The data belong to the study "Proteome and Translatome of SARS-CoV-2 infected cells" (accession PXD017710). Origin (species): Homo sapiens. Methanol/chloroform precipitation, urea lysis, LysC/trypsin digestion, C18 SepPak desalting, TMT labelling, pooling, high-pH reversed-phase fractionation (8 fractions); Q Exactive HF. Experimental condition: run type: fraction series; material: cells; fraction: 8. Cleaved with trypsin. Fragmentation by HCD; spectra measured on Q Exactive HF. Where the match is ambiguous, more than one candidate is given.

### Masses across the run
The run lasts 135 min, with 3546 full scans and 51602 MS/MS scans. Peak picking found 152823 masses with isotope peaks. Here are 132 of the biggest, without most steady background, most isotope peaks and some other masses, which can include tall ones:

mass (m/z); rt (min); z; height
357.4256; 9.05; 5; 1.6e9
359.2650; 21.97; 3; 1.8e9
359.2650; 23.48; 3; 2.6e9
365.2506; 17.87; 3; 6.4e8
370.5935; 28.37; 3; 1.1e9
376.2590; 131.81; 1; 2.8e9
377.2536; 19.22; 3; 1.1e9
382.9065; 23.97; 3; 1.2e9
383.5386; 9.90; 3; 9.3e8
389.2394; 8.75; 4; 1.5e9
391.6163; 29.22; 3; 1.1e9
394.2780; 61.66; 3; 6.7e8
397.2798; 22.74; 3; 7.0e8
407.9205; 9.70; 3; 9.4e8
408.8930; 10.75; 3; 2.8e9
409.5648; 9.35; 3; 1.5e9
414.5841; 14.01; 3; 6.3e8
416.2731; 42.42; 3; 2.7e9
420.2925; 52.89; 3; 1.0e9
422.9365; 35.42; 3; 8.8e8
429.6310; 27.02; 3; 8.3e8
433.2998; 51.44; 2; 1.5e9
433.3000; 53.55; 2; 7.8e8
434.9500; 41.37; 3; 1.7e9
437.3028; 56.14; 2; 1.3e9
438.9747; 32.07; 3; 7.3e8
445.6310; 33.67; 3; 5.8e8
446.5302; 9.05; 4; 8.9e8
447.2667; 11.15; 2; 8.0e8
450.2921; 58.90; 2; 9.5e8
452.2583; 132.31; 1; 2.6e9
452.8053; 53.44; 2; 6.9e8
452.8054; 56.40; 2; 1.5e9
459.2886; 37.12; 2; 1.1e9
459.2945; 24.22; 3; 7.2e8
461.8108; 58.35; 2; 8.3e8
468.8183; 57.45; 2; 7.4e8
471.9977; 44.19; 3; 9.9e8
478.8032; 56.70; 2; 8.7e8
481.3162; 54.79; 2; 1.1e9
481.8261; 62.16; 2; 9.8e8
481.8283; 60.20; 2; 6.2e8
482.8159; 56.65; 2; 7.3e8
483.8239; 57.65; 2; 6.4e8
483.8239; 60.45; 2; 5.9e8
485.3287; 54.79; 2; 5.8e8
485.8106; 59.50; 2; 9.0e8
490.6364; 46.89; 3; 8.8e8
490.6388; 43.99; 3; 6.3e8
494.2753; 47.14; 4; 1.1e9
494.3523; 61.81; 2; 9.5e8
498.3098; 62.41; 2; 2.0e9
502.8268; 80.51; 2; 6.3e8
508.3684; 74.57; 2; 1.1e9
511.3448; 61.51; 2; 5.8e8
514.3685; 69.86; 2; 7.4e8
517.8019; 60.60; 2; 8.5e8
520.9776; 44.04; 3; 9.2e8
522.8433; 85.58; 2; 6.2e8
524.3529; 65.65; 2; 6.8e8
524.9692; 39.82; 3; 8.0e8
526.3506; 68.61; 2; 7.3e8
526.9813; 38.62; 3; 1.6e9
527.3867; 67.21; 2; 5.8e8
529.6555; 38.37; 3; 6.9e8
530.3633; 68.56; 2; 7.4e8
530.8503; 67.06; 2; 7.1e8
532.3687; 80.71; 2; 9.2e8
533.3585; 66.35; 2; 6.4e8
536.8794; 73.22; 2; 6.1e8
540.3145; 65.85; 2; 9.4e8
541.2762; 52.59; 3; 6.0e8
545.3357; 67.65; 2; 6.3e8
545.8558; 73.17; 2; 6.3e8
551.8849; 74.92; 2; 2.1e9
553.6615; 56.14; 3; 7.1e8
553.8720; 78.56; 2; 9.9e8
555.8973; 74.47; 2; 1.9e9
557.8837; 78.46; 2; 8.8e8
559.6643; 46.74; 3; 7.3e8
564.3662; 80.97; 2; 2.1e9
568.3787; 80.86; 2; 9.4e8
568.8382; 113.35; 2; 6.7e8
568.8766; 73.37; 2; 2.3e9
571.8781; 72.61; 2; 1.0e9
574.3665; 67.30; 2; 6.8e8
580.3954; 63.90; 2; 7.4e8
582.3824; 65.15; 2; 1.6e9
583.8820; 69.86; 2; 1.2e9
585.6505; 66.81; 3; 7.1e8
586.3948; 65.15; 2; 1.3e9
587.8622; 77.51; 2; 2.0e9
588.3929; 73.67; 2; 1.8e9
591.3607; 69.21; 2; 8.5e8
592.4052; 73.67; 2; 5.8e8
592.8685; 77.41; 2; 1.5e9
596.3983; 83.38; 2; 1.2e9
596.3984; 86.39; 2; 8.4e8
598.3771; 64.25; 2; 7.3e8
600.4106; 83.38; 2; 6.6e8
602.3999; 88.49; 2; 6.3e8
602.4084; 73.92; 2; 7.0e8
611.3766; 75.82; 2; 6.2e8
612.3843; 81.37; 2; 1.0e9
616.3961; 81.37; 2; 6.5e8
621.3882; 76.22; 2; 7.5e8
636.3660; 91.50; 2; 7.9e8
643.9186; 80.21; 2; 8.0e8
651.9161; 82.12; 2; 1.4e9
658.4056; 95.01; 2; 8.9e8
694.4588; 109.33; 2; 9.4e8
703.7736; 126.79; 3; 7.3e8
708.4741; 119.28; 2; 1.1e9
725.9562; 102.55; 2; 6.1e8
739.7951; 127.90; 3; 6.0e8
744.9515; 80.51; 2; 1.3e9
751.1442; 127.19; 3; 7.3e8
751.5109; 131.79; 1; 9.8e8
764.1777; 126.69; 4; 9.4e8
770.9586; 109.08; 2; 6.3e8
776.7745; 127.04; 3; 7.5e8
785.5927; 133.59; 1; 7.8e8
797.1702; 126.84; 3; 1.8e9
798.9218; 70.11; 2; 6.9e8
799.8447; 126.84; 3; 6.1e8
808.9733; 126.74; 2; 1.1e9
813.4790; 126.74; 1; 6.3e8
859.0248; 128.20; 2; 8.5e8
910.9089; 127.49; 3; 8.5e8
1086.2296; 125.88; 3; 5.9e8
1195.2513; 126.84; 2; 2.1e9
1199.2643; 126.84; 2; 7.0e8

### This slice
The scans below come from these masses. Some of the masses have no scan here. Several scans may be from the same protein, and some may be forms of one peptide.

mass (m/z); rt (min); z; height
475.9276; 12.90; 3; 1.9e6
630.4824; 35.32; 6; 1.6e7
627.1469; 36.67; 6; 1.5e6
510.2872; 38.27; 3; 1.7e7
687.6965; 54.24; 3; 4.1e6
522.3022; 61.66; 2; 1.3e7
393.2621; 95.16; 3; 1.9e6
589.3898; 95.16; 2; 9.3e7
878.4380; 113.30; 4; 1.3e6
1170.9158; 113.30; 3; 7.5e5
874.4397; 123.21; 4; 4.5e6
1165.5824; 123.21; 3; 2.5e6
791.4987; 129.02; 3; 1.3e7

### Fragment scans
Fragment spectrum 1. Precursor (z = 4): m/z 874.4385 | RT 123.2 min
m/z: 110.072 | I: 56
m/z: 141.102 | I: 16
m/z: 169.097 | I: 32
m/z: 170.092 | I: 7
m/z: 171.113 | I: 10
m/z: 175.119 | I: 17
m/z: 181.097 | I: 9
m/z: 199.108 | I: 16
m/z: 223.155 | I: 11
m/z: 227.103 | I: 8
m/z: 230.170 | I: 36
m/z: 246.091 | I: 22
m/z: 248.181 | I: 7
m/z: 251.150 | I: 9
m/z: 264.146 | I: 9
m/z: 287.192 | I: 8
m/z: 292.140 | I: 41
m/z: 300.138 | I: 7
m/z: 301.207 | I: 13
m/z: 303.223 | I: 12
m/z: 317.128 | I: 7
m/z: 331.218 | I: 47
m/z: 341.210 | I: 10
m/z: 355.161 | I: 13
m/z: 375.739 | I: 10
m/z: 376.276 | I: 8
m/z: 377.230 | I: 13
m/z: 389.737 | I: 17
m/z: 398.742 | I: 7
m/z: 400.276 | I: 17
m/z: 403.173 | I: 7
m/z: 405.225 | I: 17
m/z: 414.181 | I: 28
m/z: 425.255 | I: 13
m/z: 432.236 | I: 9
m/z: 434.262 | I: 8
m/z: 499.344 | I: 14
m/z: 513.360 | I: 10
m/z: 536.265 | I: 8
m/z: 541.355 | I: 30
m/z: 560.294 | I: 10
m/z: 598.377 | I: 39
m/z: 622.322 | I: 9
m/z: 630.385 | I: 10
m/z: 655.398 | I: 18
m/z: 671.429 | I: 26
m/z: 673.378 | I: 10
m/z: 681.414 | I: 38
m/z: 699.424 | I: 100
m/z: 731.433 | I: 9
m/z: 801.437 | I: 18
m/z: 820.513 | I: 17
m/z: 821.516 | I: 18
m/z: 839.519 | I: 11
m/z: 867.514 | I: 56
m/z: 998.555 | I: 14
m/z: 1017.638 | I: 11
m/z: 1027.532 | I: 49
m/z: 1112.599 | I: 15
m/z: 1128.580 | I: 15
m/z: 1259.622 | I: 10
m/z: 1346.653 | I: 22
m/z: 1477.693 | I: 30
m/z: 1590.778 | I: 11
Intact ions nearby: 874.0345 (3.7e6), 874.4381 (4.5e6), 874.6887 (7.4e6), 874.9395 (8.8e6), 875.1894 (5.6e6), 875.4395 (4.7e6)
Candidates:
  [TMT6plex]-TPIGTPAMNMATPTPGHIMSMTPEQLQAWR - 99%
Fragment assignments:
- 110.072: H immonium
- 141.102: internal-PA-CO
- 169.097: internal-PA
- 171.113: internal-IG
- 175.119: y1
- 181.097: internal-TP-H2O
- 199.108: internal-TP
- 223.155: internal-HI-CO
- 227.103: internal-PE
- 230.170: whole tag
- 246.091: internal-MN
- 251.150: internal-HI
- 292.140: internal-PGH
- 300.138: internal-PAM
- 303.223: a1
- 317.128: internal-AMN
- 331.218: b1
- 355.161: internal-PEQ
- 400.276: a2
- 405.225: internal-PGHI
- 414.181: internal-PAMN
- 432.236: y3
- 513.360: a3
- 536.265: internal-PGHIM
- 541.355: b3
- 560.294: y4
- 598.377: b4
- 671.429: a5
- 673.378: y5
- 681.414: b5-H2O
- 699.424: b5
- 801.437: y6
- 839.519: a7
- 867.514: b7
- 998.555: b8
- 1027.532: y8
- 1112.599: b9
- 1128.580: y9
- 1259.622: y10
- 1346.653: y11
- 1477.693: y12
- 1590.778: y13
Probable second peptide in the scan: [TMT6plex]-AVVMTPVPLFSK[TMT6plex]/2 at m/z 874.03, with y1 376.276, b3 499.344, b4 630.385, b5 731.433, y5 820.513

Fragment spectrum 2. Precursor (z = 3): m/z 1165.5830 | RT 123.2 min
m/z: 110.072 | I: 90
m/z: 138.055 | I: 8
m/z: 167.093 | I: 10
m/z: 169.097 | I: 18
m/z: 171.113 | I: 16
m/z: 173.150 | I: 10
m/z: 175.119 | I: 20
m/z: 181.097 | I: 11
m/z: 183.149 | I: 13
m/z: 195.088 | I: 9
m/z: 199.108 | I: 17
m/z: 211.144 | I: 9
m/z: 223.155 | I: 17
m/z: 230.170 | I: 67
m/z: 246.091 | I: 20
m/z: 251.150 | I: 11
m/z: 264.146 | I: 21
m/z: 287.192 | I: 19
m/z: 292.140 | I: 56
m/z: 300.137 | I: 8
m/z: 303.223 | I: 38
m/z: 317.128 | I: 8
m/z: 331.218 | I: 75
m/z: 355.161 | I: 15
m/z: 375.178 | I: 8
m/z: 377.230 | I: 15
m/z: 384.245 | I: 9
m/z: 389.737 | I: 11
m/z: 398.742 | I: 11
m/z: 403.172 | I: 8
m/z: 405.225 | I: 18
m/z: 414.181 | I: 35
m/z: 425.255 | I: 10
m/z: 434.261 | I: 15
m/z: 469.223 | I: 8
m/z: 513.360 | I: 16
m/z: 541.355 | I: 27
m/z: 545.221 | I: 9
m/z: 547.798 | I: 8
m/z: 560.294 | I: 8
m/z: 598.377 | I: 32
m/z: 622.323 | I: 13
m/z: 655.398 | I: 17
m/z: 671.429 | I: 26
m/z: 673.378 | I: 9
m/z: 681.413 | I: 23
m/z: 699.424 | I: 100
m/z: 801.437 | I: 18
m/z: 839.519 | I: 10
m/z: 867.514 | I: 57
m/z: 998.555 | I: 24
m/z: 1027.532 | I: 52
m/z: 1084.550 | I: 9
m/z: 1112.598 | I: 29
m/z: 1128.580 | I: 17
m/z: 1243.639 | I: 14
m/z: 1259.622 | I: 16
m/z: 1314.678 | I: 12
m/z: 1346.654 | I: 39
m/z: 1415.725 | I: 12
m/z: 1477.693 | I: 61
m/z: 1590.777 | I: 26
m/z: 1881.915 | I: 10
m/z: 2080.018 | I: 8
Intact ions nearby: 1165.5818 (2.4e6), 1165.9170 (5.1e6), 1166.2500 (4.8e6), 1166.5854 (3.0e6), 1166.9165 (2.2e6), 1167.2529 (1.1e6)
The same neutral mass as scan 1, at another charge and at about the same time. The peaks in common include that scan's y5, y6, y8, y9, y10, y11, y12 and y13.
Candidates:
  [TMT6plex]-TPIGTPAMNMATPTPGHIMSMTPEQLQAWR - 99%
Fragment assignments:
- 110.072: H immonium
- 167.093: internal-GH-CO
- 169.097: internal-PA
- 171.113: internal-IG
- 175.119: y1
- 181.097: internal-TP-H2O
- 183.149: internal-PI-CO
- 195.088: internal-GH
- 199.108: internal-TP
- 211.144: internal-PI
- 223.155: internal-HI-CO
- 230.170: whole tag
- 246.091: internal-MN
- 251.150: internal-HI
- 292.140: internal-PGH
- 300.137: internal-PAM
- 303.223: a1
- 317.128: internal-AMN
- 331.218: b1
- 355.161: internal-PEQ
- 405.225: internal-PGHI
- 414.181: internal-PAMN
- 469.223: internal-HIMS
- 513.360: a3
- 541.355: b3
- 545.221: internal-PAMNM
- 560.294: y4
- 598.377: b4
- 671.429: a5
- 673.378: y5
- 681.413: b5-H2O
- 699.424: b5
- 801.437: y6
- 839.519: a7
- 867.514: b7
- 998.555: b8
- 1027.532: y8
- 1112.598: b9
- 1128.580: y9
- 1243.639: b10
- 1259.622: y10
- 1314.678: b11
- 1346.654: y11
- 1415.725: b12
- 1477.693: y12
- 1590.777: y13
- 1881.915: y16
- 2080.018: y18

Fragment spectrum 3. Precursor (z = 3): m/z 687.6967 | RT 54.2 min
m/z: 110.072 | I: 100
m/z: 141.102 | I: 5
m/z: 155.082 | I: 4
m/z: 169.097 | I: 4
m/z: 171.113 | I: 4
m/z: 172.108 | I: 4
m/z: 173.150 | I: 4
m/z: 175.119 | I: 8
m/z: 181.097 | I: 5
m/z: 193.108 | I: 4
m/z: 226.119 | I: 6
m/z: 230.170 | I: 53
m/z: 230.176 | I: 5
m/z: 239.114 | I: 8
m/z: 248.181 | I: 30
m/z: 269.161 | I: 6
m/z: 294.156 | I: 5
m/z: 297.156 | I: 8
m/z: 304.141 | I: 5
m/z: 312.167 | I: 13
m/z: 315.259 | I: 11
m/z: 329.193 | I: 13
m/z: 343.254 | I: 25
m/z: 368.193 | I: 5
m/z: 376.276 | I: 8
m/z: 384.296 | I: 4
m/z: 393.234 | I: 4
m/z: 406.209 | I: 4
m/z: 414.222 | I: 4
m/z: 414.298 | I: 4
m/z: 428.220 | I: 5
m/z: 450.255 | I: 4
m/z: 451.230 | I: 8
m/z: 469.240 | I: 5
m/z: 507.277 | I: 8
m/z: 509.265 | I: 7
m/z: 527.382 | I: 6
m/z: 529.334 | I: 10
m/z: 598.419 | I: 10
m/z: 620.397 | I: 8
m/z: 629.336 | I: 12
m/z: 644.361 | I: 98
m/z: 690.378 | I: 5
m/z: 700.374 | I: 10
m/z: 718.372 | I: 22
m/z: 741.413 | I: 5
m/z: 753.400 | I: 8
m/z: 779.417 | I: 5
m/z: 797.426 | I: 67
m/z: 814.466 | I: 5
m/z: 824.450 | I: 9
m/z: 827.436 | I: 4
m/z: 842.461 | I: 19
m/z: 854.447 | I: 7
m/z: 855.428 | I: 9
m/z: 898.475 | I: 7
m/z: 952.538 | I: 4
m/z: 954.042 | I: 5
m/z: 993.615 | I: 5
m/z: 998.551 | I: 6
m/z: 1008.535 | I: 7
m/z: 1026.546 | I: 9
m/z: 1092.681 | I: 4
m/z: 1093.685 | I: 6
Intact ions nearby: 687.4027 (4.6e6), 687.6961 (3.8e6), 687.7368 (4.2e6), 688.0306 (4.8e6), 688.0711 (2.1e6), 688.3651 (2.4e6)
Candidates:
  [TMT6plex]-IWDPTPSHTPAGAATPGR - 99%
Fragment assignments:
- 110.072: H immonium
- 141.102: internal-PA-CO
- 155.082: internal-PG
- 169.097: internal-PA
- 175.119: y1
- 226.119: internal-PAG
- 230.170: whole tag
- 239.114: internal-HT
- 297.156: internal-PAGA
- 312.167: y3-NH3
- 315.259: a1
- 329.193: y3
- 343.254: b1
- 368.193: internal-PAGAA
- 469.240: internal-PAGAAT
- 509.265: y11-H2O++
- 529.334: b2
- 629.336: y7
- 644.361: b3
- 700.374: y8
- 741.413: b4
- 779.417: y9-H2O
- 797.426: y9
- 814.466: a5
- 824.450: b5-H2O
- 842.461: b5
- 898.475: y10
- 998.551: a7
- 1008.535: b7-H2O
- 1026.546: b7

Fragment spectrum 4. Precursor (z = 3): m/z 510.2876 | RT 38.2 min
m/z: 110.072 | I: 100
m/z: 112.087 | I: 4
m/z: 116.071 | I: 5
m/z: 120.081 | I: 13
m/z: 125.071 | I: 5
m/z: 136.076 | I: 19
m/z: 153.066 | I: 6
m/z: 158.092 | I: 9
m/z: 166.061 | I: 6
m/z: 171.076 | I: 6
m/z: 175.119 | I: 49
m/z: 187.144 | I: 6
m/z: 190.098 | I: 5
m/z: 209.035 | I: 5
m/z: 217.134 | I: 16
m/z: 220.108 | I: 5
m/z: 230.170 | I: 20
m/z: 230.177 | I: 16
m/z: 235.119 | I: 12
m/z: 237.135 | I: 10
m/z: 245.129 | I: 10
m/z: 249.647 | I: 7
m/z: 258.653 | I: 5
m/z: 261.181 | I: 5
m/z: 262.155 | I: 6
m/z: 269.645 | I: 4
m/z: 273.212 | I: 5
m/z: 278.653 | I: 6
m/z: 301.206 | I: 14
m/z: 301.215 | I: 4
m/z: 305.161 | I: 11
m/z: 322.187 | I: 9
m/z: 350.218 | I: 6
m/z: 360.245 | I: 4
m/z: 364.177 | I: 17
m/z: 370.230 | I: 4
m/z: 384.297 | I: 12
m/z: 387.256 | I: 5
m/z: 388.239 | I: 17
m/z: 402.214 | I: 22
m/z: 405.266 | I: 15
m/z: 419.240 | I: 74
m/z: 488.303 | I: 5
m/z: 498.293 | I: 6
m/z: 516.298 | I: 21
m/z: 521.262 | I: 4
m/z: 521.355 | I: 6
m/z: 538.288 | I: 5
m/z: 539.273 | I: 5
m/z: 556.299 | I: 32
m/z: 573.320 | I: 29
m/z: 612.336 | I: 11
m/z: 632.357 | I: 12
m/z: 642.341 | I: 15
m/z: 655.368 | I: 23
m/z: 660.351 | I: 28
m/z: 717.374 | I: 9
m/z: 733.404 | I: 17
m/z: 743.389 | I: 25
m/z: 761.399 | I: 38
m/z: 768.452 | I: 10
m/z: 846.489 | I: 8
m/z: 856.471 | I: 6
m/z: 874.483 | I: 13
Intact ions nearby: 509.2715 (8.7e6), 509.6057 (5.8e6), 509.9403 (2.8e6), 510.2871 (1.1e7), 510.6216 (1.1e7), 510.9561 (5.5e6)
Candidates:
  [TMT6plex]-ASQGSTLVHPFR - 99%
Fragment assignments:
- 110.072: H immonium
- 112.087: R-NH3 immonium
- 120.081: F immonium
- 158.092: y1-NH3
- 175.119: y1
- 217.134: internal-PF-CO
- 230.170: whole tag
- 235.119: internal-HP
- 237.135: internal-VH
- 245.129: internal-PF
- 273.212: a1
- 278.653: y4++
- 301.206: b1
- 305.161: y2-NH3
- 322.187: y2
- 350.218: internal-LVH
- 360.245: a2
- 370.230: b2-H2O
- 388.239: b2
- 402.214: y3-NH3
- 419.240: y3
- 488.303: a3
- 498.293: b3-H2O
- 516.298: b3
- 538.288: y4-H2O
- 539.273: y4-NH3
- 556.299: y4
- 573.320: b4
- 632.357: a5
- 642.341: b5-H2O
- 655.368: y5
- 660.351: b5
- 733.404: a6
- 743.389: b6-H2O
- 761.399: b6
- 768.452: y6
- 846.489: a7
- 856.471: b7-H2O
- 874.483: b7

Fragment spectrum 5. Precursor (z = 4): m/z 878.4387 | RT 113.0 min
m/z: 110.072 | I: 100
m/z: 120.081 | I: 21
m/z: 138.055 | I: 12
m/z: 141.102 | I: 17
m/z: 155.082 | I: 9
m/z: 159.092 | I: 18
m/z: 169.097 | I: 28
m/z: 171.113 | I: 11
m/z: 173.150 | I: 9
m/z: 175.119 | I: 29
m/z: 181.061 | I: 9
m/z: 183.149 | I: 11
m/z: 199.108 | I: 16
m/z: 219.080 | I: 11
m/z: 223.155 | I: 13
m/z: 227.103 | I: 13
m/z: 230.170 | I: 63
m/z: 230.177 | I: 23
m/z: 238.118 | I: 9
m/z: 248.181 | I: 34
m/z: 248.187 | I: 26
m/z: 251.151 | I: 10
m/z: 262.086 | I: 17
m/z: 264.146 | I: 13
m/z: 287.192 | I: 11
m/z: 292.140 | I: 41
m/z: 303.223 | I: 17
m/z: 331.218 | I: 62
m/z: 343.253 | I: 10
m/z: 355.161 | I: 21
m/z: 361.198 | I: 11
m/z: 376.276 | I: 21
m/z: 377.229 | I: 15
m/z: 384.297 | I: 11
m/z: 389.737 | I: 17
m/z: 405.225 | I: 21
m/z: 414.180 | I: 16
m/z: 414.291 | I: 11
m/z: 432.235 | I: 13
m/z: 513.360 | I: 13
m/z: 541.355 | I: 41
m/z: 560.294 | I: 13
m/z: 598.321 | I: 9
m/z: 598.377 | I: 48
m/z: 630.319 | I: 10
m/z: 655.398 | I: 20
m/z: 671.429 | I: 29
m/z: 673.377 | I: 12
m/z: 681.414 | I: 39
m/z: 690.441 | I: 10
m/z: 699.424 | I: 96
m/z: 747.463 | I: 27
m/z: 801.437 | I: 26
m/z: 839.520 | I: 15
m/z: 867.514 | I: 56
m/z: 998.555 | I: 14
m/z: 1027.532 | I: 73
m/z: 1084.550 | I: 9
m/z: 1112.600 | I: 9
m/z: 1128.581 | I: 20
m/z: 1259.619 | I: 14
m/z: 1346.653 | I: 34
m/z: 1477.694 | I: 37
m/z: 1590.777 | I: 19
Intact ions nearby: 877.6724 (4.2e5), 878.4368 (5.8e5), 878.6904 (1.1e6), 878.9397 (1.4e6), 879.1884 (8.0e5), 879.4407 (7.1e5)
Relative to scan 2, this peptide measures about 16.00 Da heavier. Recurring here: scan 2's y4, y5, y6, y8, y9, y11, y12 and y13.
Candidates:
  [TMT6plex]-TPIGTPAMNM[Oxidation]ATPTPGHIMSMTPEQLQAWR - 98%
Fragment assignments:
- 110.072: H immonium
- 141.102: internal-PA-CO
- 155.082: internal-PG
- 159.092: W immonium
- 169.097: internal-PA
- 171.113: internal-IG
- 175.119: y1
- 199.108: internal-TP
- 219.080: internal-M[Oxidation]A
- 223.155: internal-HI-CO
- 227.103: internal-PE
- 230.170: whole tag
- 251.151: internal-HI
- 262.086: internal-NM[Oxidation]
- 292.140: internal-PGH
- 303.223: a1
- 331.218: b1
- 355.161: internal-PEQ
- 361.198: y2
- 405.225: internal-PGHI
- 414.180: internal-PAMN
- 432.235: y3
- 513.360: a3
- 541.355: b3
- 560.294: y4
- 598.377: b4
- 630.319: y10++
- 671.429: a5
- 673.377: y5
- 681.414: b5-H2O
- 699.424: b5
- 801.437: y6
- 839.520: a7
- 867.514: b7
- 998.555: b8
- 1027.532: y8
- 1112.600: b9
- 1128.581: y9
- 1346.653: y11
- 1477.694: y12
- 1590.777: y13

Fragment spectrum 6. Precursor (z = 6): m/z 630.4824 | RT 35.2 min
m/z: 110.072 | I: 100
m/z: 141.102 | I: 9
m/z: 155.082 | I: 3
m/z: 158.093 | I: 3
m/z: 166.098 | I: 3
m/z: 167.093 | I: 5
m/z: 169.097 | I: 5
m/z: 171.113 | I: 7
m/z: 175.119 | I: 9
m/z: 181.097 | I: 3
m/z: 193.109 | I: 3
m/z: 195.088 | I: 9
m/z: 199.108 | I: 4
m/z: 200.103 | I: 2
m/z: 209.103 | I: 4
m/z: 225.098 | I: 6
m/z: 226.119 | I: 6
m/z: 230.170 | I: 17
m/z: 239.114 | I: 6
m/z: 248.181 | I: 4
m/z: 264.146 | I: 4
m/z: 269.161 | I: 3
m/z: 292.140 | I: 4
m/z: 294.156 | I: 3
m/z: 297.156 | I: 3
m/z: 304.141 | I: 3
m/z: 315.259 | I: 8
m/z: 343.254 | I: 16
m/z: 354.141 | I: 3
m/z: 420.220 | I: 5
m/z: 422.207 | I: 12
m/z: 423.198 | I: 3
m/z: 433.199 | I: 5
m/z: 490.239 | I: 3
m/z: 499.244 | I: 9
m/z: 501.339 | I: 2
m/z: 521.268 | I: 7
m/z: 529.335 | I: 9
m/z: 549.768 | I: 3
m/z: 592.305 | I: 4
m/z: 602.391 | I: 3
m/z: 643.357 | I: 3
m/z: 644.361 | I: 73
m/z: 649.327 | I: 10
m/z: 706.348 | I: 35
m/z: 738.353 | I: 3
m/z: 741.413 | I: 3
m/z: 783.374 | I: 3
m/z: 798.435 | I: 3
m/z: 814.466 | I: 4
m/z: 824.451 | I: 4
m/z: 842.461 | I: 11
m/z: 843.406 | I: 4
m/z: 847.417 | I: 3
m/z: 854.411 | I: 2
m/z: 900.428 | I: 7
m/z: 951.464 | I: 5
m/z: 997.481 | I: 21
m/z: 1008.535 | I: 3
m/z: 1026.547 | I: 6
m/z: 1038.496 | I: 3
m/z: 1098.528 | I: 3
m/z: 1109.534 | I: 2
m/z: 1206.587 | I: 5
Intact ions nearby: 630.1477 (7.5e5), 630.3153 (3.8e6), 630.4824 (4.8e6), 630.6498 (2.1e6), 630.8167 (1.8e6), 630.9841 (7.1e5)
Candidates:
  [TMT6plex]-IWDPTPSHTPAGAATPGRGDTPGHATPGHGGATSSAR via the M+2 peak - 90%
Fragment assignments:
- 110.072: H immonium
- 141.102: internal-PA-CO
- 155.082: internal-PG
- 158.093: y1-NH3
- 167.093: internal-GH-CO
- 169.097: internal-PA
- 171.113: internal-PT-CO
- 175.119: y1
- 181.097: internal-PT-H2O
- 195.088: internal-GH
- 199.108: internal-PT
- 200.103: internal-AGA
- 209.103: internal-HA
- 225.098: internal-SH
- 226.119: internal-PAG
- 230.170: whole tag
- 239.114: internal-HT
- 292.140: internal-PGH
- 297.156: internal-PAGA
- 315.259: a1
- 343.254: b1
- 420.220: y4
- 422.207: y9++
- 423.198: internal-TPSH
- 490.239: y11-H2O++
- 499.244: y11++
- 501.339: a2
- 521.268: y5
- 529.335: b2
- 549.768: y12++
- 592.305: y6
- 644.361: b3
- 649.327: y7
- 706.348: y8
- 741.413: b4
- 814.466: a5
- 824.451: b5-H2O
- 842.461: b5
- 843.406: y9
- 900.428: y10
- 997.481: y11
- 1008.535: b7-H2O
- 1026.547: b7
- 1098.528: y12

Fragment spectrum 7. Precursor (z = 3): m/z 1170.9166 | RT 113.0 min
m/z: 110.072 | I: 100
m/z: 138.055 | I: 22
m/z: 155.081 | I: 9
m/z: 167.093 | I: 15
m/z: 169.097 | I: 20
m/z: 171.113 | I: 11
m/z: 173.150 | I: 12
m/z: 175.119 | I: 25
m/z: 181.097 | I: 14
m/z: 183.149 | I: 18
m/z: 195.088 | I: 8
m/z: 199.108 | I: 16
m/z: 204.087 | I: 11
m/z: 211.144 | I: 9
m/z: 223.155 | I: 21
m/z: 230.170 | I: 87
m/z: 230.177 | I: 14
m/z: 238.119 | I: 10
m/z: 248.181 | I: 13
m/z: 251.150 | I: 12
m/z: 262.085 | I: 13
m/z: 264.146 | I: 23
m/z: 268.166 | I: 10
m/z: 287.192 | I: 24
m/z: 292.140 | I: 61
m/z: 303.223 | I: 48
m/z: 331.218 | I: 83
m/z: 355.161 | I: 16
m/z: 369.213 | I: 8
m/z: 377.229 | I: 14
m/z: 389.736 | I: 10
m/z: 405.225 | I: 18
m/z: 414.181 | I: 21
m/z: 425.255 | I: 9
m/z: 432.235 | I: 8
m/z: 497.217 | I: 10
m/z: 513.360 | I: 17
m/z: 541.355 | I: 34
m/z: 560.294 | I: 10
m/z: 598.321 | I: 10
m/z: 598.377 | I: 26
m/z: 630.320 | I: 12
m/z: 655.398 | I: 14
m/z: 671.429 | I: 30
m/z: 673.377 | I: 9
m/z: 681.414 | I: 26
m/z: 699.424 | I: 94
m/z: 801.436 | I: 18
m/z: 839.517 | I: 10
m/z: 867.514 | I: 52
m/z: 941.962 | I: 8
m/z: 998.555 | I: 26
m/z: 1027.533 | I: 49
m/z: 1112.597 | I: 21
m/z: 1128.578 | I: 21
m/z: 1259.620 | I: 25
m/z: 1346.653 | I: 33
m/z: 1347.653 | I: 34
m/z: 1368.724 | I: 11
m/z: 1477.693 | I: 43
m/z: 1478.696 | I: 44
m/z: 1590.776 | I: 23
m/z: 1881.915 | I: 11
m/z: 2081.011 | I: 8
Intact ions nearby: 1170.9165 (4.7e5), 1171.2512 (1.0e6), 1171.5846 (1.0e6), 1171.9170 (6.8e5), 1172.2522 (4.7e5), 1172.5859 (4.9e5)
Same neutral mass as scan 5, at another charge and at about the same time. Recurring here: scan 5's y5, y6, y8, y9, y10++, y11, y12 and y13.
Candidates:
  [TMT6plex]-TPIGTPAMNM[Oxidation]ATPTPGHIMSMTPEQLQAWR - 99%
Fragment assignments:
- 110.072: H immonium
- 155.081: internal-PG
- 167.093: internal-GH-CO
- 169.097: internal-PA
- 171.113: internal-IG
- 175.119: y1
- 181.097: internal-TP-H2O
- 183.149: internal-PI-CO
- 195.088: internal-GH
- 199.108: internal-TP
- 211.144: internal-PI
- 223.155: internal-HI-CO
- 230.170: whole tag
- 251.150: internal-HI
- 262.085: internal-NM[Oxidation]
- 268.166: internal-PIG
- 292.140: internal-PGH
- 303.223: a1
- 331.218: b1
- 355.161: internal-PEQ
- 369.213: internal-PIGT
- 405.225: internal-PGHI
- 414.181: internal-PAMN
- 432.235: y3
- 513.360: a3
- 541.355: b3
- 560.294: y4
- 598.377: b4
- 630.320: y10++
- 671.429: a5
- 673.377: y5
- 681.414: b5-H2O
- 699.424: b5
- 801.436: y6
- 839.517: a7
- 867.514: b7
- 998.555: b8
- 1027.533: y8
- 1112.597: b9
- 1128.578: y9
- 1346.653: y11
- 1347.653: y11 M+1
- 1477.693: y12
- 1478.696: y12 M+1
- 1590.776: y13
- 1881.915: y16

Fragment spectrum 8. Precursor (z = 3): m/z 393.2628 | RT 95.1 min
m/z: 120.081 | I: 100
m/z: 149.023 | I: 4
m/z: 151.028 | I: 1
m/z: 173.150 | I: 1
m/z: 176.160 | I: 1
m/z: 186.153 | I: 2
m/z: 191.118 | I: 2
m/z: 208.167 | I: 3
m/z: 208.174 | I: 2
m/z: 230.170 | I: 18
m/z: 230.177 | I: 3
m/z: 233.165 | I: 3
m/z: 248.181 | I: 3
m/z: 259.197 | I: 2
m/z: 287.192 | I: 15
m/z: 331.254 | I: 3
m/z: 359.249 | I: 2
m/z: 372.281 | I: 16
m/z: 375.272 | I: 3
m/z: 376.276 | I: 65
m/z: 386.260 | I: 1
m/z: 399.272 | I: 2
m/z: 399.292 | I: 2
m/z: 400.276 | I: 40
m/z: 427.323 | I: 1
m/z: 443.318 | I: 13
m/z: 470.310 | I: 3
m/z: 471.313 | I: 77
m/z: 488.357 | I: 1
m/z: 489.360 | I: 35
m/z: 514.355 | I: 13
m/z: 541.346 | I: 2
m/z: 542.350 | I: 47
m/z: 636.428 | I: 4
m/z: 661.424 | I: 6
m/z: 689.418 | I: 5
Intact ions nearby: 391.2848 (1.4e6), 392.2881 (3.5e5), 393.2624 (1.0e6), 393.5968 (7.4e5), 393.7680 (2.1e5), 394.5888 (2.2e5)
Candidates:
  [TMT6plex]-GLAAFLK[TMT6plex] - 99%
Fragment assignments:
- 120.081: F immonium
- 230.170: whole tag
- 259.197: a1
- 287.192: b1
- 359.249: y1-NH3
- 372.281: a2
- 376.276: y1
- 400.276: b2
- 443.318: a3
- 471.313: b3
- 489.360: y2
- 514.355: a4
- 542.350: b4
- 636.428: y3
- 661.424: a5
- 689.418: b5

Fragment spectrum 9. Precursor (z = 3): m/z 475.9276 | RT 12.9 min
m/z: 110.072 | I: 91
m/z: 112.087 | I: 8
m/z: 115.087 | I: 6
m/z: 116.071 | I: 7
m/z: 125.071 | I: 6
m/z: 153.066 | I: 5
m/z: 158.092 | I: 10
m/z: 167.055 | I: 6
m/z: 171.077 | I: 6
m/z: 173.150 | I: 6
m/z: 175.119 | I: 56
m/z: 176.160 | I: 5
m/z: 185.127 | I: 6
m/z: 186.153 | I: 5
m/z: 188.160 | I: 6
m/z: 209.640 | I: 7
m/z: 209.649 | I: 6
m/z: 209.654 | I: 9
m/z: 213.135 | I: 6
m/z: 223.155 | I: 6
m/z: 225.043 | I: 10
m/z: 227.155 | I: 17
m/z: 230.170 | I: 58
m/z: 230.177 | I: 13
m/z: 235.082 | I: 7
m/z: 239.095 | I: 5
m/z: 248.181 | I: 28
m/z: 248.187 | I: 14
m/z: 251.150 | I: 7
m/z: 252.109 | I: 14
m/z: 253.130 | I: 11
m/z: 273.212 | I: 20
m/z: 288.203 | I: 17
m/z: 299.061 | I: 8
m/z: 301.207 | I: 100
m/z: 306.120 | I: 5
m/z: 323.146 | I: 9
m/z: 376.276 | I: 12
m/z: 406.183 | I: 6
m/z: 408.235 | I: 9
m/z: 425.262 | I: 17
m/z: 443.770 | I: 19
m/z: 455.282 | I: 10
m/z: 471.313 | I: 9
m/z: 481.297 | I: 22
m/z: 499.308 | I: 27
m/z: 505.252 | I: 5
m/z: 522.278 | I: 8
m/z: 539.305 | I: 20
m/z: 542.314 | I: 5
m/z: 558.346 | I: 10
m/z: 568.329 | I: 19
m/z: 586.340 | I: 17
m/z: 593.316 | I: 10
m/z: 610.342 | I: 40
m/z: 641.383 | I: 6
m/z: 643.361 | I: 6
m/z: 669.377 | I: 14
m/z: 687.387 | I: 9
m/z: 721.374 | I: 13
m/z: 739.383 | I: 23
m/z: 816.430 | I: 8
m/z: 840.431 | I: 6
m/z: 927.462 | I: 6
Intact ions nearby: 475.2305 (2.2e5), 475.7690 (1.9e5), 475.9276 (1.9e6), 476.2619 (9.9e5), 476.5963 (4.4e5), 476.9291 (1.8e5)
Candidates:
  [TMT6plex]-APTSTEANHIR - 99%
Fragment assignments:
- 110.072: H immonium
- 112.087: R-NH3 immonium
- 158.092: y1-NH3
- 175.119: y1
- 213.135: y3++
- 223.155: internal-HI-CO
- 230.170: whole tag
- 251.150: internal-HI
- 252.109: internal-NH
- 273.212: a1
- 288.203: y2
- 301.207: b1
- 323.146: internal-ANH
- 408.235: y3-NH3
- 425.262: y3
- 471.313: a3
- 481.297: b3-H2O
- 499.308: b3
- 522.278: y4-NH3
- 539.305: y4
- 558.346: a4
- 568.329: b4-H2O
- 586.340: b4
- 593.316: y5-NH3
- 610.342: y5
- 669.377: b5-H2O
- 687.387: b5
- 721.374: y6-H2O
- 739.383: y6
- 816.430: b6
- 840.431: y7
- 927.462: y8

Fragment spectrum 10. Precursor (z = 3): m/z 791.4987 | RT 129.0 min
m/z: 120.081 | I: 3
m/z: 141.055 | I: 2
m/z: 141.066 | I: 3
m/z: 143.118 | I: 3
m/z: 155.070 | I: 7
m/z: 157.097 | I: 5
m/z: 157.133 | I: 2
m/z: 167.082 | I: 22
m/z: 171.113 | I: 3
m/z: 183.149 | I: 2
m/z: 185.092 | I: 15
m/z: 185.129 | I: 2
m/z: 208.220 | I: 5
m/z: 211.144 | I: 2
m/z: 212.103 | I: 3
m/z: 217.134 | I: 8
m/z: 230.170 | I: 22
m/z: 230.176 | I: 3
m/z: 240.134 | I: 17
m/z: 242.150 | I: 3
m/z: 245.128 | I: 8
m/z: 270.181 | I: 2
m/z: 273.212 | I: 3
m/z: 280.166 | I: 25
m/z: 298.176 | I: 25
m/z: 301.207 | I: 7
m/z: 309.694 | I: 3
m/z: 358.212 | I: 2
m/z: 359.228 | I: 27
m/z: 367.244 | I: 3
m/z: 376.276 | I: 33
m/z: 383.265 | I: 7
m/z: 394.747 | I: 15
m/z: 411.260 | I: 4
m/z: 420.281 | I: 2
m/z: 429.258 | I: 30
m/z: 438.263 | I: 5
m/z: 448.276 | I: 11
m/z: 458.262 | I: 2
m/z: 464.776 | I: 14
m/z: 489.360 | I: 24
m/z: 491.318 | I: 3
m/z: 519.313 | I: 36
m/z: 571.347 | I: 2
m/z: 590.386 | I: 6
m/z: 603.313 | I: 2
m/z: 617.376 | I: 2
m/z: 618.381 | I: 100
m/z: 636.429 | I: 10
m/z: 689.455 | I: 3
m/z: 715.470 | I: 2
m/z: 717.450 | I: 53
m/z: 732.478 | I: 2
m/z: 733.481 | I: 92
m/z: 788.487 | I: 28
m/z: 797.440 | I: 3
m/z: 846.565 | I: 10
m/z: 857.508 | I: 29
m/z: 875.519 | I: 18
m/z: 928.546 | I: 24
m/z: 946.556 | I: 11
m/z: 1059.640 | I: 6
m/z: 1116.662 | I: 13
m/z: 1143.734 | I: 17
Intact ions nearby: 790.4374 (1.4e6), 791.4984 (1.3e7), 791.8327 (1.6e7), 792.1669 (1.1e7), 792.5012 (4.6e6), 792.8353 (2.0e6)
Candidates:
  [TMT6plex]-AFAVVASALGIPSLLPFLK[TMT6plex] - 99%
Fragment assignments:
- 120.081: F immonium
- 143.118: internal-AV-CO
- 157.097: internal-PS-CO
- 157.133: internal-AL-CO
- 167.082: internal-PS-H2O
- 171.113: internal-AV
- 183.149: internal-IP-CO
- 185.092: internal-PS
- 185.129: internal-AL
- 211.144: internal-IP
- 217.134: internal-PF-CO
- 230.170: whole tag
- 242.150: internal-ALG
- 245.128: internal-PF
- 270.181: internal-AVV
- 273.212: a1
- 280.166: internal-IPS-H2O
- 298.176: internal-IPS
- 301.207: b1
- 358.212: internal-LPF
- 367.244: y4++
- 376.276: y1
- 411.260: internal-IPSL
- 420.281: a2
- 448.276: b2
- 489.360: y2
- 491.318: a3
- 519.313: b3
- 590.386: a4
- 618.381: b4
- 636.429: y3
- 689.455: a5
- 715.470: y4-H2O
- 717.450: b5
- 733.481: y4
- 788.487: b6
- 846.565: y5
- 857.508: b7-H2O
- 875.519: b7
- 928.546: b8-H2O
- 946.556: b8
- 1059.640: b9
- 1116.662: b10
- 1143.734: y8

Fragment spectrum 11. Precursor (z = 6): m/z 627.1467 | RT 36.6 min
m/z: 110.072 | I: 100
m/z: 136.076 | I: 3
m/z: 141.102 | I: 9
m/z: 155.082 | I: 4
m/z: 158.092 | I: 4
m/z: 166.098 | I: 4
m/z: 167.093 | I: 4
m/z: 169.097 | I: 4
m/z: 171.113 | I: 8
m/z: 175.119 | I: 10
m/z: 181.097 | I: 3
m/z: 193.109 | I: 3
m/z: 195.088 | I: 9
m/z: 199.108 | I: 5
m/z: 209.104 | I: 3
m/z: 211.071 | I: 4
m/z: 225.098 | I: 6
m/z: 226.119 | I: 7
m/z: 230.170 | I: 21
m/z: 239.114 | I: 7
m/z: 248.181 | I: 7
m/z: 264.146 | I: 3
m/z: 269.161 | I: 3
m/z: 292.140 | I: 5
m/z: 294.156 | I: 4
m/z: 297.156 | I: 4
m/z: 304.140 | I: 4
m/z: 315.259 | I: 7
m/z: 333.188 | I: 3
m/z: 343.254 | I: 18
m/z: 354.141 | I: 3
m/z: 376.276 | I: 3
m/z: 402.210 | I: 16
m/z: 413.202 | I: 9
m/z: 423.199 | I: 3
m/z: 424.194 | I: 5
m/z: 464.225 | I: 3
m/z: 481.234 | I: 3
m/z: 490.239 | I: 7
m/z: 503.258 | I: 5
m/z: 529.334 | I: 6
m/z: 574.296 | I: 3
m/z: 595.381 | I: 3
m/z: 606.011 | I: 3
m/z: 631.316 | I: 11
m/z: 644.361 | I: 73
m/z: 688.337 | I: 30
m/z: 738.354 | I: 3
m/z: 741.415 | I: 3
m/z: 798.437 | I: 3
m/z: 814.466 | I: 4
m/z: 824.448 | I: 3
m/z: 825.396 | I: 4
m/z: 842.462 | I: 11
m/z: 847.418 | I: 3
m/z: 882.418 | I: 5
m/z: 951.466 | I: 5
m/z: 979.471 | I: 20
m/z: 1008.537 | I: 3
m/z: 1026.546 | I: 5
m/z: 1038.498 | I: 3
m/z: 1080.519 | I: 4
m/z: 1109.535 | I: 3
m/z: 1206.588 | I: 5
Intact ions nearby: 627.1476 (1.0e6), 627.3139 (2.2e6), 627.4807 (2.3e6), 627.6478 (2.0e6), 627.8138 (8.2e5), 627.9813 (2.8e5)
Candidates:
  [TMT6plex]-IWDPTPSHTPAGAATPGRGDTPGHATPGHGGATS[Dehydrated]SAR - 35%
  another sequence or form - 65%
Fragment assignments:
- 110.072: H immonium
- 141.102: internal-PA-CO
- 155.082: internal-PG
- 158.092: y1-NH3
- 167.093: internal-GH-CO
- 169.097: internal-PA
- 171.113: internal-PT-CO
- 175.119: y1
- 181.097: internal-PT-H2O
- 195.088: internal-GH
- 199.108: internal-PT
- 209.104: internal-HA
- 225.098: internal-SH
- 226.119: internal-PAG
- 230.170: whole tag
- 239.114: internal-HT
- 292.140: internal-PGH
- 297.156: internal-PAGA
- 315.259: a1
- 333.188: y3
- 343.254: b1
- 402.210: y4
- 413.202: y9++
- 423.199: internal-TPSH
- 464.225: internal-PGHAT
- 481.234: y11-H2O++
- 490.239: y11++
- 503.258: y5
- 529.334: b2
- 574.296: y6
- 631.316: y7
- 644.361: b3
- 688.337: y8
- 741.415: b4
- 814.466: a5
- 824.448: b5-H2O
- 825.396: y9
- 842.462: b5
- 882.418: y10
- 979.471: y11
- 1008.537: b7-H2O
- 1026.546: b7
- 1080.519: y12

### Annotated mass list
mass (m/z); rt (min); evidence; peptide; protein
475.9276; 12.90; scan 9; [TMT6plex]-APTSTEANHIR; NOP14
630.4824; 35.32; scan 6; [TMT6plex]-IWDPTPSHTPAGAATPGRGDTPGHATPGHGGATSSAR via the M+2 peak; SF3B1
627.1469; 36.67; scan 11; [TMT6plex]-IWDPTPSHTPAGAATPGRGDTPGHATPGHGGATS[Dehydrated]SAR (only a guess); SF3B1, if the peptide is right
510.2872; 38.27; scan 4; [TMT6plex]-ASQGSTLVHPFR; NOP14
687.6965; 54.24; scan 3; [TMT6plex]-IWDPTPSHTPAGAATPGR; SF3B1
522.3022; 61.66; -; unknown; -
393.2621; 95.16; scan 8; [TMT6plex]-GLAAFLK[TMT6plex]; SF3B1
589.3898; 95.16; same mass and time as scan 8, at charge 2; [TMT6plex]-GLAAFLK[TMT6plex]; SF3B1
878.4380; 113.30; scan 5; [TMT6plex]-TPIGTPAMNM[Oxidation]ATPTPGHIMSMTPEQLQAWR; SF3B1
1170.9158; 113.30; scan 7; [TMT6plex]-TPIGTPAMNM[Oxidation]ATPTPGHIMSMTPEQLQAWR; SF3B1
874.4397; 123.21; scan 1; [TMT6plex]-TPIGTPAMNMATPTPGHIMSMTPEQLQAWR; SF3B1
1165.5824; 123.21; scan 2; [TMT6plex]-TPIGTPAMNMATPTPGHIMSMTPEQLQAWR; SF3B1
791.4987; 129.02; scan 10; [TMT6plex]-AFAVVASALGIPSLLPFLK[TMT6plex]; SF3B1

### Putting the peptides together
- Scans 1, 2, 3, 5, 6, 7, 8 and 10: 5 peptides of Splicing factor 3B subunit 1 (SF3B1, O75533). These scans cover residues 253-289, 358-387, 631-649 and 742-748 of its 1304 residues. Scan 11 may belong here too.
- Scans 4 and 9: 2 peptides of Nucleolar protein 14 (NOP14, P78316). These scans cover residues 628-639 and 674-684 of its 857 residues.